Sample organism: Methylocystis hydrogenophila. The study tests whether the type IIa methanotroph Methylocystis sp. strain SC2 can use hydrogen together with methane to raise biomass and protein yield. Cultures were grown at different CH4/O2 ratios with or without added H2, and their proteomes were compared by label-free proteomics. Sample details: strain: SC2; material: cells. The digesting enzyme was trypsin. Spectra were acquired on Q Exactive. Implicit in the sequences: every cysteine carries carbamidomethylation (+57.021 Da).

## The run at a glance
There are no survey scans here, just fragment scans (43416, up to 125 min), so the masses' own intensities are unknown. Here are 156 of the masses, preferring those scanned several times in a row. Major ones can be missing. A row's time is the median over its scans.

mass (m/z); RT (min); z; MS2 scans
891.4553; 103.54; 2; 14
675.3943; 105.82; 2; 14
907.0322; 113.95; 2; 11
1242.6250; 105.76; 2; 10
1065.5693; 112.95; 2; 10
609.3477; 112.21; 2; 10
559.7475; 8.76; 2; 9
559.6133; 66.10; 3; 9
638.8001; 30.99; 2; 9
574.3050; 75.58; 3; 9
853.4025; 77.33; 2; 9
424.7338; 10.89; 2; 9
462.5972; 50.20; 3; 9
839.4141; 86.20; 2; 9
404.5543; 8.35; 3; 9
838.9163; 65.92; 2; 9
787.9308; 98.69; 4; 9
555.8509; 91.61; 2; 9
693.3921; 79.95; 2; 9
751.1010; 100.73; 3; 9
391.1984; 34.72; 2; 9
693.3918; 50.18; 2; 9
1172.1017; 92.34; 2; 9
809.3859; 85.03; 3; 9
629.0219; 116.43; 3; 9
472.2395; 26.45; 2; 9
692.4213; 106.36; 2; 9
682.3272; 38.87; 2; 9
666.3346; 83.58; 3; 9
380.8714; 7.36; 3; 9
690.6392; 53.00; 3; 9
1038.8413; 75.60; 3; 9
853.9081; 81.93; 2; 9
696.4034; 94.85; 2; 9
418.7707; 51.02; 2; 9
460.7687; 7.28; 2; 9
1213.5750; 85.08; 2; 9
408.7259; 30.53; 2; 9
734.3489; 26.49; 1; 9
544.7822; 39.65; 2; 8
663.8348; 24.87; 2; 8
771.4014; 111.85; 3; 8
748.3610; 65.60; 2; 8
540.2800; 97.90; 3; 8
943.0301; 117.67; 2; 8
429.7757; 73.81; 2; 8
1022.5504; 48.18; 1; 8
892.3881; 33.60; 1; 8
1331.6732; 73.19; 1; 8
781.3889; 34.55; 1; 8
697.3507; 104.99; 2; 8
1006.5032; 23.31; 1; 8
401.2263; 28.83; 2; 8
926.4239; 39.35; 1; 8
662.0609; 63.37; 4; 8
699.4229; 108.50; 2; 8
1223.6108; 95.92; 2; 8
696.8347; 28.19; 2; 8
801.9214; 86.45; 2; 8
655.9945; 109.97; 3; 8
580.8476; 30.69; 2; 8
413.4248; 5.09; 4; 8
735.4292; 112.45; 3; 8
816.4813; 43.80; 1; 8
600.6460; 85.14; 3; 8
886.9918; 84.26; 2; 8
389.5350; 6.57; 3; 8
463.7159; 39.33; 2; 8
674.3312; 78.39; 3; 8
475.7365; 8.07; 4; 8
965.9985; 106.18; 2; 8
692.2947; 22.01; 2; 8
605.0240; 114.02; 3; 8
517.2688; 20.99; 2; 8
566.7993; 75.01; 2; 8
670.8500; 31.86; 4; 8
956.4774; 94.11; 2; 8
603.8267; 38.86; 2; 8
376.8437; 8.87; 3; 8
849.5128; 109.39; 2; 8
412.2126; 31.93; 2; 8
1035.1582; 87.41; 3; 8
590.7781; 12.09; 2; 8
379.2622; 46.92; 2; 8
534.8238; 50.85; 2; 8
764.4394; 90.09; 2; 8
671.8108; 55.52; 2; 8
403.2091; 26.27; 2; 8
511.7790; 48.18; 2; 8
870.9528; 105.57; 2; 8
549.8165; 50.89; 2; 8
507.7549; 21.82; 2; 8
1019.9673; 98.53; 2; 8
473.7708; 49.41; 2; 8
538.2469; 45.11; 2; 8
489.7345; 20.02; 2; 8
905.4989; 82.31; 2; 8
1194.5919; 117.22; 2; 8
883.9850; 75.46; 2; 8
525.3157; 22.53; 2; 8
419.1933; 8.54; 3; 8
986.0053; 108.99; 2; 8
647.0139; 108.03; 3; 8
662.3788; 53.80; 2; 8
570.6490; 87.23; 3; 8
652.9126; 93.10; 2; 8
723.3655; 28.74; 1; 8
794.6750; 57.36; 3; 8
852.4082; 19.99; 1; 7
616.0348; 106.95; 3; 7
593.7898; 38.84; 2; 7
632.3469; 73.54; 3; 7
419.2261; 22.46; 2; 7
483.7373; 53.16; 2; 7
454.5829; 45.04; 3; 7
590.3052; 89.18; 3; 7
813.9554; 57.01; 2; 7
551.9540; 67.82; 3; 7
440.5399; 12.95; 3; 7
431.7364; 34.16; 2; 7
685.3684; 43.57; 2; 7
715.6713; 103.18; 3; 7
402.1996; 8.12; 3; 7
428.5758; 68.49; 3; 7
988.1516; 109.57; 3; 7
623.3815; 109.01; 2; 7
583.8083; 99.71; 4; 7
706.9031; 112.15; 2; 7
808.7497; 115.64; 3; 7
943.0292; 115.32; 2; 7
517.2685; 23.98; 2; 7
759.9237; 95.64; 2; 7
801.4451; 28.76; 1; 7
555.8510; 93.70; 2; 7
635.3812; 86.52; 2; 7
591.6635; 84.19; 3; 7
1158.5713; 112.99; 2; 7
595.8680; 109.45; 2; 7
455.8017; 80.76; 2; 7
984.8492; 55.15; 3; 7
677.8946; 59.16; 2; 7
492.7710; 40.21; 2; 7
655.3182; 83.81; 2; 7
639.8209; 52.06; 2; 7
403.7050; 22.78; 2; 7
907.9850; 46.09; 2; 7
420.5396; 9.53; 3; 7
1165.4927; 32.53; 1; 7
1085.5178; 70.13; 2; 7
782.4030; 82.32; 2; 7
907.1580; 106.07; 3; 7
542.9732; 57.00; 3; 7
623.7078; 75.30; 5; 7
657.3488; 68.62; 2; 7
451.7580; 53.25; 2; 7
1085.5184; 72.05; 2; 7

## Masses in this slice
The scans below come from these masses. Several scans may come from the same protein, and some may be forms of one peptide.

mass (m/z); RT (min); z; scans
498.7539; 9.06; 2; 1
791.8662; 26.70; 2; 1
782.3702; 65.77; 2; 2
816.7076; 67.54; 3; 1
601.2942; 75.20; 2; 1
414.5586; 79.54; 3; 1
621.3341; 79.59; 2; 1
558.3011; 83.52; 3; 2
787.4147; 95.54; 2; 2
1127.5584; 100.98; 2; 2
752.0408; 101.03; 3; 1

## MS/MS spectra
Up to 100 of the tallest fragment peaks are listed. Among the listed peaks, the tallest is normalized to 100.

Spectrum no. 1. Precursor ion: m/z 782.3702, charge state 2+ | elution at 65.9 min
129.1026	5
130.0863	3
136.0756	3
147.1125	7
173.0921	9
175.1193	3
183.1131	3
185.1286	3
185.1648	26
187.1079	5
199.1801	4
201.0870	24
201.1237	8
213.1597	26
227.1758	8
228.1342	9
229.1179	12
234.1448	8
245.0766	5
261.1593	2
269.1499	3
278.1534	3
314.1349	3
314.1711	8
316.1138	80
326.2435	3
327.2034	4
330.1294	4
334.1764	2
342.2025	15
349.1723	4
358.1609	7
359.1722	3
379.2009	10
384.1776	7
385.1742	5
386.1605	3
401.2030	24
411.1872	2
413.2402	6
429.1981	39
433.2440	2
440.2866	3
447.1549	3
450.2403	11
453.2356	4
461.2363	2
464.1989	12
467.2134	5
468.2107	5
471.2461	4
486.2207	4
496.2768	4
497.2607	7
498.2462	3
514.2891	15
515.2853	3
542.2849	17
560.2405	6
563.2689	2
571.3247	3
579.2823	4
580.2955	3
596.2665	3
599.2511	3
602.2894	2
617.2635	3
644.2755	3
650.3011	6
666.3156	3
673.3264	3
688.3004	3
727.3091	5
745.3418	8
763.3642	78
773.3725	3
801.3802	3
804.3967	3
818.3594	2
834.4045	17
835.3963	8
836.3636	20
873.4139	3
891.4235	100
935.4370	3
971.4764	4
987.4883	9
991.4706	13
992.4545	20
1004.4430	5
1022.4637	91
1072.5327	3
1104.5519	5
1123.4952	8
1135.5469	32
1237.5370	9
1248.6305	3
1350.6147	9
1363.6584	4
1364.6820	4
Peak assignments:
129.1026	y1-H2O
130.0863	y1-NH3
147.1125	y1
173.0921	a2
199.1801	internal-LL-CO
201.0870	b2
201.1237	internal-DL-CO
227.1758	internal-LL
229.1179	internal-DL
245.0766	internal-ED
278.1534	y2
314.1349	internal-PSE
316.1138	b3
342.2025	internal-DLL
358.1609	internal-EDL
379.2009	y3
385.1742	internal-APSE
401.2030	a4
411.1872	b4-H2O
429.1981	b4
450.2403	y4
471.2461	internal-EDLL
486.2207	internal-PSEAT
514.2891	a5
542.2849	b5
579.2823	y5
617.2635	internal-PSEATM
666.3156	y6
673.3264	b6
763.3642	y7
773.3725	parent-H2O^2
801.3802	b8
834.4045	y8
873.4139	y9-H2O
891.4235	y9
1022.4637	y10
1135.5469	y11
1248.6305	y12
1363.6584	y13
ID: AEDLLMGAPSEATMK
Estimated confidence: 99%
From: a variant or close relative of Aspartate--tRNA(Asp/Asn) ligase (aspS, A0ABX6EJ27, Methylocystis rosea)
Likely also present: AELFIVEGDSAGGTAK/2 at m/z 782.89, with b3 314.1711, y5 433.2440, b4 461.2363, y11 991.4706, y12 1104.5519

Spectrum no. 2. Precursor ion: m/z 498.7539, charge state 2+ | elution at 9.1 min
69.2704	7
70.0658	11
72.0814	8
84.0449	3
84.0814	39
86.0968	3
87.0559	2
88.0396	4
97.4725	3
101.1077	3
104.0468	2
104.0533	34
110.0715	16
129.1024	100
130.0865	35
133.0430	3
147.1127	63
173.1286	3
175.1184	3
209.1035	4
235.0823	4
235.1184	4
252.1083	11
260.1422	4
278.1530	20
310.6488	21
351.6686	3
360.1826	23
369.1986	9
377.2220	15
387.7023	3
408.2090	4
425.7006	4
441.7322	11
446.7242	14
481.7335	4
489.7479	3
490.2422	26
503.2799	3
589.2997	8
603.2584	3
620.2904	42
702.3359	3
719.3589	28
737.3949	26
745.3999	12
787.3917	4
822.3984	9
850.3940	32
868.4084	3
Peak assignments:
70.0658	imm(P)
72.0814	imm(V)
84.0814	imm(K-NH3)
87.0559	a1
88.0396	imm(D)
101.1077	imm(K)
104.0533	imm(M)
110.0715	imm(H)
129.1024	y1-H2O
130.0865	y1-NH3
147.1127	y1
235.0823	b2-NH3
252.1083	b2
260.1422	y2-H2O
278.1530	y2
310.6488	b5^2
351.6686	b6-NH3^2
360.1826	b6^2
377.2220	y3
408.2090	b3
425.7006	b7^2
441.7322	y7^2
489.7479	parent-H2O^2
490.2422	parent-NH3^2
589.2997	y5
603.2584	b5-NH3
620.2904	b5
702.3359	b6-NH3
719.3589	b6
745.3999	y6
822.3984	a7
850.3940	b7
ID: NHRPDVMK
Estimated confidence: 99%
From: Aspartate--tRNA(Asp/Asn) ligase (aspS, A0ABX6EJ27, Methylocystis rosea)

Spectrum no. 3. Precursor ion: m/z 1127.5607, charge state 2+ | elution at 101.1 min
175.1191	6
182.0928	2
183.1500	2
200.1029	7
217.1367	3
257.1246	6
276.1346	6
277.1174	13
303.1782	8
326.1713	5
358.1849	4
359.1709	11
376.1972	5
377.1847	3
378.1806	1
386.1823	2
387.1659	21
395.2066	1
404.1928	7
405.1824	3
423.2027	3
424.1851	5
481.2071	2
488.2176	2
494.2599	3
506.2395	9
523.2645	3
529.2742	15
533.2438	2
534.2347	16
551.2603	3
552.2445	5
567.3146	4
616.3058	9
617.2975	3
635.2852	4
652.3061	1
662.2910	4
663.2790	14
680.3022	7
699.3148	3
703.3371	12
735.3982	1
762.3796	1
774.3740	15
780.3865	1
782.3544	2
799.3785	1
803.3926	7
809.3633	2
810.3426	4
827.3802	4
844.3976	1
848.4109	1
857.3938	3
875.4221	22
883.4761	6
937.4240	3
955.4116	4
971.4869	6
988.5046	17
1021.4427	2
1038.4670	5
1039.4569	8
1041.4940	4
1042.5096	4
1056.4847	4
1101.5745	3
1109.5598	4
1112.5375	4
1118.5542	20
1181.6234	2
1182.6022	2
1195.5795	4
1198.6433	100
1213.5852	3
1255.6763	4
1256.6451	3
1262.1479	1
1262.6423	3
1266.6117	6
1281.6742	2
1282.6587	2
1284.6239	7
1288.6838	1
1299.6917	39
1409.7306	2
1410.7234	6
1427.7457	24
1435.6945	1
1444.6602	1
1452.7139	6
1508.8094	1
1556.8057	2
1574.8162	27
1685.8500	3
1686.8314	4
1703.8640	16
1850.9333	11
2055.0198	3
Peak assignments:
175.1191	y1
182.0928	b2-H2O
200.1029	b2
257.1246	b3
276.1346	internal-FQ
277.1174	internal-FE
303.1782	y3
359.1709	internal-FQT-H2O
376.1972	a4
377.1847	internal-FQT
386.1823	b4-H2O
387.1659	b4-NH3
404.1928	b4
423.2027	internal-AGFF
424.1851	internal-FFE
481.2071	internal-GFFE
523.2645	a5
529.2742	y5
534.2347	b5-NH3
551.2603	b5
552.2445	internal-FEFQ
616.3058	y6
652.3061	a6
662.2910	b6-H2O
663.2790	b6-NH3
680.3022	b6
703.3371	y7
774.3740	y8
799.3785	a7
809.3633	b7-H2O
810.3426	b7-NH3
827.3802	b7
875.4221	y9
937.4240	b8-H2O
971.4869	y10-NH3
988.5046	y10
1038.4670	b9-H2O
1039.4569	b9-NH3
1056.4847	b9
1118.5542	parent-H2O^2
1181.6234	y12-NH3
1198.6433	y12
1266.6117	b11
1281.6742	y13-H2O
1282.6587	y13-NH3
1299.6917	y13
1409.7306	y14-H2O
1410.7234	y14-NH3
1427.7457	y14
1556.8057	y15-H2O
1574.8162	y15
1685.8500	y16-H2O
1686.8314	y16-NH3
1703.8640	y16
1850.9333	y17
2055.0198	y19
ID: QAGFFEFQTPILTASSPEGAR
Estimated confidence: 99%
From: Aspartate--tRNA(Asp/Asn) ligase (aspS, A0ABX6EJ27, Methylocystis rosea)

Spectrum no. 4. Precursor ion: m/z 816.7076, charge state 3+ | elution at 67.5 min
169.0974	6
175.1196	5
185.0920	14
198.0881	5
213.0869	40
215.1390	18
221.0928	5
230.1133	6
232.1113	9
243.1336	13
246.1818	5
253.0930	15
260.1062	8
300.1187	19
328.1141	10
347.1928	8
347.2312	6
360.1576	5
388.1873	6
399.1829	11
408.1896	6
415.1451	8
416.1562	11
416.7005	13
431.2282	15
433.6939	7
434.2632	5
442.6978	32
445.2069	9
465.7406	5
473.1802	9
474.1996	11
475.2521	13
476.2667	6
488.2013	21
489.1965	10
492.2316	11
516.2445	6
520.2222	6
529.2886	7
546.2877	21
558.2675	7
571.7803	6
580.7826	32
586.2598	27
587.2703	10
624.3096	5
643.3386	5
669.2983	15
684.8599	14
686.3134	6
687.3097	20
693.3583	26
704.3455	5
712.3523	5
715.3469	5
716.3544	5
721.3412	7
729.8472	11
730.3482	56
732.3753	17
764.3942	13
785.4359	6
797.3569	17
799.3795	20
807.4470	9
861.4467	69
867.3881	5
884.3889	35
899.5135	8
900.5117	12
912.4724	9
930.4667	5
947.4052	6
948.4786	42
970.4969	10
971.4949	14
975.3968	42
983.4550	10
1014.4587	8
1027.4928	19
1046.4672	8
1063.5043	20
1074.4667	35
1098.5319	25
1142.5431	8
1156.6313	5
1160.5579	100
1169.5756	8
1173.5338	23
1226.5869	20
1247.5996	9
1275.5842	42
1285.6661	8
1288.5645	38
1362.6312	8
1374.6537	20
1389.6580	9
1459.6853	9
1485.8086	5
Peak assignments:
169.0974	internal-PA
185.0920	internal-SP
213.0869	internal-DP
215.1390	internal-LT
221.0928	internal-YG
230.1133	internal-TQ
232.1113	internal-CV-CO
253.0930	b2
260.1062	internal-CV
300.1187	internal-PDS
328.1141	internal-DPD
347.1928	y3
399.1829	b7-H2O^2
408.1896	b7^2
415.1451	internal-DPDS
416.1562	b3
431.2282	y8^2
465.7406	y9-H2O^2
473.1802	b4
474.1996	internal-CVVD
475.2521	y4
488.2013	b8^2
546.2877	y5
558.2675	a5
571.7803	y11-H2O^2
580.7826	y11^2
586.2598	b5
587.2703	b10^2
669.2983	b6-H2O
687.3097	b6
693.3583	y6
764.3942	y7
797.3569	b7-H2O
861.4467	y8
930.4667	y9-H2O
947.4052	a8
948.4786	y9
975.3968	b8
1046.4672	a9
1063.5043	y10
1074.4667	b9
1142.5431	y11-H2O
1160.5579	y11
1173.5338	b10
1275.5842	y12
1288.5645	b11
1374.6537	y13
ID: DHYGLTQCVVDPDSPAFAQAEK
Estimated confidence: 99%
From: Aspartate--tRNA(Asp/Asn) ligase (aspS, A0ABX6EJ27, Methylocystis rosea)

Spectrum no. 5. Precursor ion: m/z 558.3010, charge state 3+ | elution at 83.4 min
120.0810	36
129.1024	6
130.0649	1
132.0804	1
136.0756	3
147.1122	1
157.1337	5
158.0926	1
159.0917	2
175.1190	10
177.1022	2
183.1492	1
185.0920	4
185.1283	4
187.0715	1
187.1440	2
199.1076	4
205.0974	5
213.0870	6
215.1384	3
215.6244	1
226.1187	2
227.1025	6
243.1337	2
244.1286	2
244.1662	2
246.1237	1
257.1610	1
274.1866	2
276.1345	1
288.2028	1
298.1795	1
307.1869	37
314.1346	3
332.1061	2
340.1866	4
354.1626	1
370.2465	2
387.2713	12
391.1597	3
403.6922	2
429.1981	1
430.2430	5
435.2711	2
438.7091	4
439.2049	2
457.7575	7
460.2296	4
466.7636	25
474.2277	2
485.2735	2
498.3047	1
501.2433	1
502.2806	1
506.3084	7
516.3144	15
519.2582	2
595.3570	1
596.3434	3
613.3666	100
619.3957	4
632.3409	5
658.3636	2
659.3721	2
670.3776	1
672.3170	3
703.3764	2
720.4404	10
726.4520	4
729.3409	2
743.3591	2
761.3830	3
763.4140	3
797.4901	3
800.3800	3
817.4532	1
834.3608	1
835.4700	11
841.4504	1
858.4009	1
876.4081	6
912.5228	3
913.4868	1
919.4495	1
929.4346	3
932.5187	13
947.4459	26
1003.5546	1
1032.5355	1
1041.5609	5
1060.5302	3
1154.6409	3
Peak assignments:
120.0810	imm(F)
157.1337	internal-AI-CO
158.0926	y1-NH3
175.1190	y1
177.1022	internal-FG-CO
185.1283	internal-AI
199.1076	internal-PE-CO
205.0974	internal-FG
227.1025	internal-PE
276.1345	internal-FGA
288.2028	y2
298.1795	y5-H2O^2
307.1869	y5^2
340.1866	internal-IPE
370.2465	y3-NH3
387.2713	y3
498.3047	y4-H2O
516.3144	y4
595.3570	y5-H2O
596.3434	y5-NH3
613.3666	y5
672.3170	b6
726.4520	y6
797.4901	y7
858.4009	b8-H2O
876.4081	b8
919.4495	a9
929.4346	b9-H2O
947.4459	b9
1032.5355	a10
1060.5302	b10
ID: VTQEDVFGAIPEVLR
Estimated confidence: 70%
Competing matches: something unlisted, probability 30%

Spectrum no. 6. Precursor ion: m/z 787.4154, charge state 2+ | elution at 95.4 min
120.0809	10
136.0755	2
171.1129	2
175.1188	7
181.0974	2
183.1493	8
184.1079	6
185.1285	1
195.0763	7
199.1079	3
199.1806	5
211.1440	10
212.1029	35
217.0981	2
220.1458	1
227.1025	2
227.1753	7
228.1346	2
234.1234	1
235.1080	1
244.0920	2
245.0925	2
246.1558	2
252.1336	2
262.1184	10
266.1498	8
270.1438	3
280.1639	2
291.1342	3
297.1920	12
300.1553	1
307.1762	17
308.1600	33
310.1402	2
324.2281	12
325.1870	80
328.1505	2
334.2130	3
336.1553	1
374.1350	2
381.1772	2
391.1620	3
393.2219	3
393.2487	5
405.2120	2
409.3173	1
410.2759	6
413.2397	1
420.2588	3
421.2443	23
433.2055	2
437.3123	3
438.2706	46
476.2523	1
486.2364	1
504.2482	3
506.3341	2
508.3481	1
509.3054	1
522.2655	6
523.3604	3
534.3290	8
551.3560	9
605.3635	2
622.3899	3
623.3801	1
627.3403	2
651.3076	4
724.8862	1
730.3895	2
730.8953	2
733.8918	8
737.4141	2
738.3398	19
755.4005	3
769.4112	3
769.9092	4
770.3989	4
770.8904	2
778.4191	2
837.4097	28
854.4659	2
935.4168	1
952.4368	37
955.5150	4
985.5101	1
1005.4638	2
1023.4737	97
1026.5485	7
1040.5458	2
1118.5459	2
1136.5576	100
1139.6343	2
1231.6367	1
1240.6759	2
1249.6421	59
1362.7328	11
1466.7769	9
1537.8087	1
Peak assignments:
120.0809	imm(F)
175.1188	y1
183.1493	internal-PL-CO
184.1079	a2
185.1285	internal-IA
195.0763	b2-NH3
199.1806	internal-LL-CO
211.1440	internal-PL
212.1029	b2
227.1753	internal-LL
246.1558	y2
297.1920	a3
300.1553	internal-IAD
307.1762	b3-H2O
308.1600	b3-NH3
324.2281	internal-PLL
325.1870	b3
393.2219	y3
410.2759	a4
413.2397	internal-LIAD
420.2588	b4-H2O
421.2443	b4-NH3
437.3123	internal-PLLI
438.2706	b4
508.3481	internal-PLLIA
522.2655	y4
523.3604	a5
534.3290	b5-NH3
551.3560	b5
605.3635	b6-NH3
622.3899	b6
623.3801	internal-PLLIAD
651.3076	y5
730.3895	y13^2
730.8953	y13^2 iso1
737.4141	b7
738.3398	y6
837.4097	y7
935.4168	y8-NH3
952.4368	y8
1005.4638	y9-H2O
1023.4737	y9
1118.5459	y10-H2O
1136.5576	y10
1231.6367	y11-H2O
1249.6421	y11
1362.7328	y12
ID: NPLLIADVSEEFAR
Estimated confidence: 99%
From: Aspartate--tRNA(Asp/Asn) ligase (aspS, A0ABX6EJ27, Methylocystis rosea)

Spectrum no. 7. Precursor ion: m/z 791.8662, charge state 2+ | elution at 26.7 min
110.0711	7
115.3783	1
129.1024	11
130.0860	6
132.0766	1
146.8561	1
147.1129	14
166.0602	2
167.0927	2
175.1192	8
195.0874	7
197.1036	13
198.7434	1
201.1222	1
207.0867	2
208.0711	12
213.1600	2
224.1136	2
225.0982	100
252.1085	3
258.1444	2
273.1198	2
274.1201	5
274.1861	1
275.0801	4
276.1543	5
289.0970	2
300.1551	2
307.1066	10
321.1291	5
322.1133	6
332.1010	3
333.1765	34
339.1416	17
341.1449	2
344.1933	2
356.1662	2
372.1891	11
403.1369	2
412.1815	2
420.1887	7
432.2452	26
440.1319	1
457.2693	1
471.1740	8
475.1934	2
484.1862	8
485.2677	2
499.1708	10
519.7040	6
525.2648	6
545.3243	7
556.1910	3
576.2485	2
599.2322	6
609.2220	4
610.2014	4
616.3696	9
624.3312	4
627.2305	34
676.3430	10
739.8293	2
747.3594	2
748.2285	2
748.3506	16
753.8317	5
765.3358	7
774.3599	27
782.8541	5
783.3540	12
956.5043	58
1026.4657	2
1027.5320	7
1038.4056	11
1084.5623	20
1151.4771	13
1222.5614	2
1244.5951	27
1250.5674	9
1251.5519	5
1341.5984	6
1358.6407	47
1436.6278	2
Peak assignments:
110.0711	imm(H)
129.1024	y1-H2O
130.0860	y1-NH3
147.1129	y1
197.1036	a2
207.0867	b2-H2O
213.1600	internal-LV
224.1136	internal-HN-CO
225.0982	b2
252.1085	internal-HN
258.1444	y2-H2O
275.0801	internal-NC
276.1543	y2
289.0970	internal-CGA
321.1291	b3-H2O
322.1133	b3-NH3
332.1010	internal-NCG
333.1765	y3
339.1416	b3
341.1449	internal-PNE
403.1369	internal-NCGA
412.1815	internal-APNE
432.2452	y4
471.1740	a4
484.1862	b9^2
499.1708	b4
519.7040	b10^2
525.2648	internal-PNEAL
545.3243	y5
556.1910	b5
576.2485	b11^2
599.2322	a6
609.2220	b6-H2O
610.2014	b6-NH3
616.3696	y6
624.3312	internal-PNEALV
627.2305	b6
739.8293	y14-NH3^2
748.3506	y14^2
782.8541	parent-H2O^2
783.3540	parent-NH3^2
956.5043	y9
1027.5320	y10
1038.4056	b10
1084.5623	y11
1151.4771	b11
1222.5614	a12
1244.5951	y12
1250.5674	b12
1341.5984	y13-NH3
1358.6407	y13
1436.6278	b14
ID: SHNCGAPNEALVGQ[Deamidated]K
Estimated confidence: 99%
From: Aspartate--tRNA(Asp/Asn) ligase (aspS, A0ABX6EJ27, Methylocystis rosea)

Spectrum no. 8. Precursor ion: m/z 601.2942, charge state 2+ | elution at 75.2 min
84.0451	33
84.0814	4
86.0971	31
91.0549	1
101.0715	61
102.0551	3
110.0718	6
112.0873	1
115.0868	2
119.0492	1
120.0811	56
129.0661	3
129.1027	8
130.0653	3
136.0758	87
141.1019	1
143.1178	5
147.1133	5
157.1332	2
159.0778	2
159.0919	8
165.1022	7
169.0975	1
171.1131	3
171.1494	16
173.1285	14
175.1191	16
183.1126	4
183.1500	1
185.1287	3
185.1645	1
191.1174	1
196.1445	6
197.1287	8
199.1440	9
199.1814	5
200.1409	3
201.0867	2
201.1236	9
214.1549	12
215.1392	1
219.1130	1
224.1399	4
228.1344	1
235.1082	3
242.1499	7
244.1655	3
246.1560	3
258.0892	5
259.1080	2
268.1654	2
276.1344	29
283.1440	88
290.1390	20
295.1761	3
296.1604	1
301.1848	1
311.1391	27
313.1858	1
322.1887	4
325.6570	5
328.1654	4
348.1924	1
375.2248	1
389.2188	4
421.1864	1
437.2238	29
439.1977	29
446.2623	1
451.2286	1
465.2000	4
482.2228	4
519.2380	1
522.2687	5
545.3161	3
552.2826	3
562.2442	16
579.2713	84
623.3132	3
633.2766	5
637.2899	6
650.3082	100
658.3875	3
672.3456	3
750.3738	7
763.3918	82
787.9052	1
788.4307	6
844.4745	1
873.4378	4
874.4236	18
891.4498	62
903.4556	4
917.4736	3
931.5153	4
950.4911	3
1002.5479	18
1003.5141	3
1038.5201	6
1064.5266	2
Peak assignments:
84.0451	imm(Q-NH3)
86.0971	imm(L/I)
101.0715	imm(Q)
112.0873	imm(R-NH3)
120.0811	imm(F)
136.0758	imm(Y)
141.1019	internal-AP-CO
157.1332	internal-IA-CO
169.0975	internal-AP
175.1191	y1
185.1287	internal-IA
214.1549	internal-QI-CO
242.1499	internal-QI
258.0892	internal-PC
276.1344	internal-FQ
283.1440	a2
290.1390	y4^2
311.1391	b2
313.1858	internal-QIA
322.1887	y2
325.6570	y5^2
389.2188	internal-FQI
421.1864	b3-H2O
439.1977	b3
482.2228	y3
552.2826	b4
562.2442	y4-NH3
579.2713	y4
623.3132	b5
633.2766	y5-NH3
650.3082	y5
763.3918	y6
874.4236	y7-NH3
891.4498	y7
1038.5201	y8
ID: YFQIAPCFR
Estimated confidence: 99%
From: Aspartate--tRNA(Asp/Asn) ligase (aspS, A0ABX6EJ27, Methylocystis rosea)
Likely also present: KATPEQAQSIIDAFER/3 at m/z 601.98, with b2 200.1409, b3 301.1848, y3 451.2286, y4 522.2687, y5 637.2899, y6 750.3738, y8 950.4911

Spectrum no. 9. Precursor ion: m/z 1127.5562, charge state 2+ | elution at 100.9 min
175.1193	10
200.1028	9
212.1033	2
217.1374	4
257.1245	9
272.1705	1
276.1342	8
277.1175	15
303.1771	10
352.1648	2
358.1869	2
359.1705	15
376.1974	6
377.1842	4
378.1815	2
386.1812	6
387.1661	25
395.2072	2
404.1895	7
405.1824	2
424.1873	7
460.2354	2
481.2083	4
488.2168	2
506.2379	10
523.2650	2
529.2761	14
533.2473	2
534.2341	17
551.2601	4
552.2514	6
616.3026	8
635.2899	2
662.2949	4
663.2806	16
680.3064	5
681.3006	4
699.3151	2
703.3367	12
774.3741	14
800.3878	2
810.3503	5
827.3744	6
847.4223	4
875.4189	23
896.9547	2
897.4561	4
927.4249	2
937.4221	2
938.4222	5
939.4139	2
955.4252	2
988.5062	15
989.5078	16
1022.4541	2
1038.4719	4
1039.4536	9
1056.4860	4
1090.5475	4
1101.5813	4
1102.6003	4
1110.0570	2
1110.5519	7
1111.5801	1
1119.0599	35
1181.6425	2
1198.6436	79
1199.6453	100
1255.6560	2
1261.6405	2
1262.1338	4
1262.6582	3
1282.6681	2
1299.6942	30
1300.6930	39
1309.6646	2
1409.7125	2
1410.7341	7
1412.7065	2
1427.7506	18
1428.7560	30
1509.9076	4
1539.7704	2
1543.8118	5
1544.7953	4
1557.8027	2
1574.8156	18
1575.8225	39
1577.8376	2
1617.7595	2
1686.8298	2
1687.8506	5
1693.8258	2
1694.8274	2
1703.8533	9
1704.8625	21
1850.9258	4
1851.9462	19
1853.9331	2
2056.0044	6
Same precursor as scan 3 and at about the same time. Shared peaks include that scan's y9, y10, y12, y13, y14, y15, y16 and y17.
Peak assignments:
175.1193	y1
200.1028	b2
257.1245	b3
276.1342	internal-FQ
277.1175	internal-FE
303.1771	y3
352.1648	internal-GFF
359.1705	internal-FQT-H2O
376.1974	a4
377.1842	internal-FQT
386.1812	b4-H2O
387.1661	b4-NH3
404.1895	b4
424.1873	internal-FFE
481.2083	internal-GFFE
523.2650	a5
529.2761	y5
533.2473	b5-H2O
534.2341	b5-NH3
551.2601	b5
616.3026	y6
662.2949	b6-H2O
663.2806	b6-NH3
680.3064	b6
703.3367	y7
774.3741	y8
810.3503	b7-NH3
827.3744	b7
875.4189	y9
937.4221	b8-H2O
955.4252	b8
988.5062	y10
989.5078	y10 iso1
1038.4719	b9-H2O
1039.4536	b9-NH3
1056.4860	b9
1101.5813	y11
1119.0599	parent-NH3^2
1198.6436	y12
1199.6453	y12 iso1
1282.6681	y13-NH3
1299.6942	y13
1300.6930	y13 iso1
1410.7341	y14-NH3
1427.7506	y14
1428.7560	y14 iso1
1557.8027	y15-NH3
1574.8156	y15
1686.8298	y16-NH3
1703.8533	y16
1850.9258	y17
ID: QAGFFEFQTPILTASSPEGAR
Estimated confidence: 99%
From: Aspartate--tRNA(Asp/Asn) ligase (aspS, A0ABX6EJ27, Methylocystis rosea)

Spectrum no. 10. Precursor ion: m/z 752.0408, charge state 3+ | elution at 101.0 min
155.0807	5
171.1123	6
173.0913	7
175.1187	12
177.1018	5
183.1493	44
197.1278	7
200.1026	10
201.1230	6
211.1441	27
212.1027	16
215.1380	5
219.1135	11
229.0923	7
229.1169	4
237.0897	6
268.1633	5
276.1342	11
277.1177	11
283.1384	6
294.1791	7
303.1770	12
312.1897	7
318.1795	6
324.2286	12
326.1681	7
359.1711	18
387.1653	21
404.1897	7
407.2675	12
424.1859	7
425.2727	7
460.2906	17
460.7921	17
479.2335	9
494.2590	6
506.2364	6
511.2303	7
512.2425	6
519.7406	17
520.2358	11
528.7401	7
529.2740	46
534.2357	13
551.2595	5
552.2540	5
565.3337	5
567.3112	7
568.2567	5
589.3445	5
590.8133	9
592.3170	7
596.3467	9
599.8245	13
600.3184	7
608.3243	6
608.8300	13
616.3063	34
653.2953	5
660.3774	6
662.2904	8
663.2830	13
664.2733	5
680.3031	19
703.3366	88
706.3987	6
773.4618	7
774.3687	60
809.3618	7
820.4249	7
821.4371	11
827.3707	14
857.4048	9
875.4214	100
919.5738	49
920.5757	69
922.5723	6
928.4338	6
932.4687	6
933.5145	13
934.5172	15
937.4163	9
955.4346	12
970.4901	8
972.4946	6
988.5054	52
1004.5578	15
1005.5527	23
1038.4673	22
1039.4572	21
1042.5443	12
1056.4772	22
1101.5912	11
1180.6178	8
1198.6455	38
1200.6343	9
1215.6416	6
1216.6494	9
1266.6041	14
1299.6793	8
The same neutral mass as scan 9, in a different charge state and at about the same time. Recurring here: scan 9's y6, y7, y8, y9, y10, y11, y12 and y13.
Peak assignments:
155.0807	internal-TA-H2O
173.0913	internal-TA
175.1187	y1
183.1493	internal-PI-CO
197.1278	internal-LT-H2O
200.1026	b2
211.1441	internal-PI
215.1380	internal-LT
276.1342	internal-FQ
277.1177	internal-FE
294.1791	internal-TPI-H2O
303.1770	y3
312.1897	internal-TPI
324.2286	internal-PIL
387.1653	b4-NH3
404.1897	b4
424.1859	internal-FFE
425.2727	internal-TPIL
512.2425	y5-NH3
529.2740	y5
534.2357	b5-NH3
551.2595	b5
590.8133	y12-H2O^2
599.8245	y12^2
616.3063	y6
662.2904	b6-H2O
663.2830	b6-NH3
680.3031	b6
703.3366	y7
774.3687	y8
809.3618	b7-H2O
827.3707	b7
857.4048	y9-H2O
875.4214	y9
937.4163	b8-H2O
955.4346	b8
970.4901	y10-H2O
988.5054	y10
1038.4673	b9-H2O
1039.4572	b9-NH3
1056.4772	b9
1101.5912	y11
1198.6455	y12
1266.6041	b11
1299.6793	y13
ID: QAGFFEFQTPILTASSPEGAR
Estimated confidence: 99%
From: Aspartate--tRNA(Asp/Asn) ligase (aspS, A0ABX6EJ27, Methylocystis rosea)
Likely also present: NNIHIIDLAQTVPLLHQALK/3 at m/z 751.10, with b2 229.0923, b4 479.2335, b5 592.3170, y5 596.3467, b7 820.4249, y8 919.5738, b8 933.5145, b9 1004.5578

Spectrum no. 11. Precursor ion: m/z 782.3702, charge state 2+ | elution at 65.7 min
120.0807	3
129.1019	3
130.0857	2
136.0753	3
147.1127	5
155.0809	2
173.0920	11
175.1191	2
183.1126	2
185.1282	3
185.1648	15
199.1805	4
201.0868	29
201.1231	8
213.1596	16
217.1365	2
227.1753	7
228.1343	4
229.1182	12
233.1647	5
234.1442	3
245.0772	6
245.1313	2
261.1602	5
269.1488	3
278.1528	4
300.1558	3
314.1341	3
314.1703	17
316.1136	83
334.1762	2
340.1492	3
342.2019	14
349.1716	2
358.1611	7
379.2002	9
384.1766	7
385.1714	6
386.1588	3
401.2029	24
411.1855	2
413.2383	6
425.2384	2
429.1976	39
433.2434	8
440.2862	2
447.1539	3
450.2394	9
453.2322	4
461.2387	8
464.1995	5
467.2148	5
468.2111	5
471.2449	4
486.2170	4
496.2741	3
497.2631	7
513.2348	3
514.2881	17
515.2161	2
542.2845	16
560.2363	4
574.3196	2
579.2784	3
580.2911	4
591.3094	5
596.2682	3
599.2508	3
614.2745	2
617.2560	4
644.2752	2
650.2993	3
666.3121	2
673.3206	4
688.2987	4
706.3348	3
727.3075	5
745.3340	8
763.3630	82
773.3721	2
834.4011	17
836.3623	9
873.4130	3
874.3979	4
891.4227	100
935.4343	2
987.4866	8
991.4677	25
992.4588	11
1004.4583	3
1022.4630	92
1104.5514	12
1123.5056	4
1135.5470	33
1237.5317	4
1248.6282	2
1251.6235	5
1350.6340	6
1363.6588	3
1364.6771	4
The same precursor as scan 1 and at about the same time. The peaks in common include scan 1's y6, y7, y8, y9, y10, y11, y12 and y13.
Peak assignments:
129.1019	y1-H2O
130.0857	y1-NH3
147.1127	y1
173.0920	a2
199.1805	internal-LL-CO
201.0868	b2
201.1231	internal-DL-CO
217.1365	internal-LM-CO
227.1753	internal-LL
229.1182	internal-DL
245.0772	internal-ED
245.1313	internal-LM
278.1528	y2
314.1341	internal-PSE
316.1136	b3
340.1492	internal-EDL-H2O
342.2019	internal-DLL
358.1611	internal-EDL
379.2002	y3
385.1714	internal-APSE
401.2029	a4
411.1855	b4-H2O
429.1976	b4
450.2394	y4
471.2449	internal-EDLL
486.2170	internal-PSEAT
514.2881	a5
542.2845	b5
579.2784	y5
617.2560	internal-PSEATM
666.3121	y6
673.3206	b6
763.3630	y7
773.3721	parent-H2O^2
834.4011	y8
873.4130	y9-H2O
874.3979	y9-NH3
891.4227	y9
1004.4583	y10-H2O
1022.4630	y10
1135.5470	y11
1248.6282	y12
1363.6588	y13
ID: AEDLLMGAPSEATMK
Estimated confidence: 99%
From: a variant or close relative of Aspartate--tRNA(Asp/Asn) ligase (aspS, A0ABX6EJ27, Methylocystis rosea)
Likely also present: AELFIVEGDSAGGTAK/2 at m/z 782.89, with b3 314.1703, y5 433.2434, b4 461.2387, b5 574.3196, y7 591.3094, y8 706.3348, y11 991.4677, y12 1104.5514, y13 1251.6235

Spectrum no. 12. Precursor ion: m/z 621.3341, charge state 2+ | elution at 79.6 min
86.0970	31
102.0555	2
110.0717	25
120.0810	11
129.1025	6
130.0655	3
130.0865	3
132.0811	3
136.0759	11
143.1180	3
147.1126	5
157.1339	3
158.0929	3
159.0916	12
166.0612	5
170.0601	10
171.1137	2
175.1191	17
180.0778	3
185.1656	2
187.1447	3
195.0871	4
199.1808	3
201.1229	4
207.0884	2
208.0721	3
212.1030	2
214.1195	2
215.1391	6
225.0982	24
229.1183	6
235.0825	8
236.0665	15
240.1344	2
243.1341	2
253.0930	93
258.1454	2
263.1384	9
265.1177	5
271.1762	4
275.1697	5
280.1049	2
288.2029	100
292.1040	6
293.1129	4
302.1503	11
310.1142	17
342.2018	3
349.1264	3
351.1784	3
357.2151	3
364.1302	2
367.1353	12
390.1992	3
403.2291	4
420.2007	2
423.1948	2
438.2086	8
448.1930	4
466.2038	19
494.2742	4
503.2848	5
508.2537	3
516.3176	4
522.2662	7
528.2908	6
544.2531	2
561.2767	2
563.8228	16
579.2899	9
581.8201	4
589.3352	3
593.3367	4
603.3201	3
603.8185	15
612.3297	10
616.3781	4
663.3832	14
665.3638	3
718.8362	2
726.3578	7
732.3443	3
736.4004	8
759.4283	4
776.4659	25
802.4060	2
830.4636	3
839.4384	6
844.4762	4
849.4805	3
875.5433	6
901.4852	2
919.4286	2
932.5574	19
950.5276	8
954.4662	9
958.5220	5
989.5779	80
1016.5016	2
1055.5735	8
Peak assignments:
86.0970	imm(L/I)
110.0717	imm(H)
120.0810	imm(F)
158.0929	y1-NH3
175.1191	y1
195.0871	internal-HG
201.1229	internal-ID-CO
214.1195	internal-GGV
225.0982	a2
229.1183	internal-ID
235.0825	b2-H2O
253.0930	b2
271.1762	y2-NH3
288.2029	y2
292.1040	b3-H2O
310.1142	b3
342.2018	internal-IDL
349.1264	b4-H2O
351.1784	internal-HGGV
367.1353	b4
403.2291	y3
438.2086	a5
448.1930	b5-H2O
466.2038	b5
516.3176	y4
561.2767	b6-H2O
563.8228	y10^2
579.2899	b6
612.3297	parent-H2O^2
663.3832	y5
726.3578	b7
776.4659	y6
839.4384	b8
875.5433	y7
932.5574	y8
954.4662	b9
989.5779	y9
ID: DHGGVLFIDLR
Estimated confidence: 99%
From: Aspartate--tRNA(Asp/Asn) ligase (aspS, A0ABX6EJ27, Methylocystis rosea)

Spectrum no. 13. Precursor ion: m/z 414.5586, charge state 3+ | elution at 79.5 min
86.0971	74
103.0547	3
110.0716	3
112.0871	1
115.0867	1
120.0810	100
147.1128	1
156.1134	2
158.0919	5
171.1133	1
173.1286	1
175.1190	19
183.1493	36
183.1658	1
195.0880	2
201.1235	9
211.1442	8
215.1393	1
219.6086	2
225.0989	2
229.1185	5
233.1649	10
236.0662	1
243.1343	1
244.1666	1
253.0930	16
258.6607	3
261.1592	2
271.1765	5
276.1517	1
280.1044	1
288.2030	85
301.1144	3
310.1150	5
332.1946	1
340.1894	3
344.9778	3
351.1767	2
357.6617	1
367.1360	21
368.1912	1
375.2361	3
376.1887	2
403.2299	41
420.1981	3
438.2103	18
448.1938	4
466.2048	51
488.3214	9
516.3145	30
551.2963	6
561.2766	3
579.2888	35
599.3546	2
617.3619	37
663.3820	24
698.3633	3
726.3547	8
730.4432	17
Same neutral mass as scan 12, in a different charge state and at about the same time. Shared peaks include scan 12's b5, b6, b7, y1, y2, y3, y4 and y5.
Peak assignments:
86.0971	imm(L/I)
110.0716	imm(H)
112.0871	imm(R-NH3)
120.0810	imm(F)
158.0919	y1-NH3
175.1190	y1
195.0880	internal-HG
201.1235	internal-ID-CO
225.0989	a2
229.1185	internal-ID
233.1649	internal-LF-CO
253.0930	b2
258.6607	y4^2
261.1592	internal-LF
271.1765	y2-NH3
288.2030	y2
310.1150	b3
332.1946	y5^2
351.1767	internal-HGGV
367.1360	b4
376.1887	internal-FID
403.2299	y3
438.2103	a5
448.1938	b5-H2O
466.2048	b5
516.3145	y4
551.2963	a6
561.2766	b6-H2O
579.2888	b6
663.3820	y5
698.3633	a7
726.3547	b7
ID: DHGGVLFIDLR
Estimated confidence: 99%
From: Aspartate--tRNA(Asp/Asn) ligase (aspS, A0ABX6EJ27, Methylocystis rosea)

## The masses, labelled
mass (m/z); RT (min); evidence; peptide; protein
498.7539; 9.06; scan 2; NHRPDVMK; aspS
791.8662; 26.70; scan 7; SHNCGAPNEALVGQ[Deamidated]K; aspS
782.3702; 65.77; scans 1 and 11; AEDLLMGAPSEATMK; a variant or close relative of aspS
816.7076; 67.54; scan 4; DHYGLTQCVVDPDSPAFAQAEK; aspS
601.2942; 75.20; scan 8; YFQIAPCFR; aspS
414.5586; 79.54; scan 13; DHGGVLFIDLR; aspS
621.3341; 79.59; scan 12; DHGGVLFIDLR; aspS
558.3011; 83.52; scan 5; VTQEDVFGAIPEVLR (uncertain); -
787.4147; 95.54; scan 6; NPLLIADVSEEFAR; aspS
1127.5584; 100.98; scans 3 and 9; QAGFFEFQTPILTASSPEGAR; aspS
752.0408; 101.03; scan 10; QAGFFEFQTPILTASSPEGAR; aspS

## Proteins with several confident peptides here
- Scans 1, 2, 3, 4, 6, 7, 8, 9, 10, 11, 12 and 13: 8 peptides of Aspartate--tRNA(Asp/Asn) ligase (aspS, A0ABX6EJ27, Methylocystis rosea) or of its close relatives.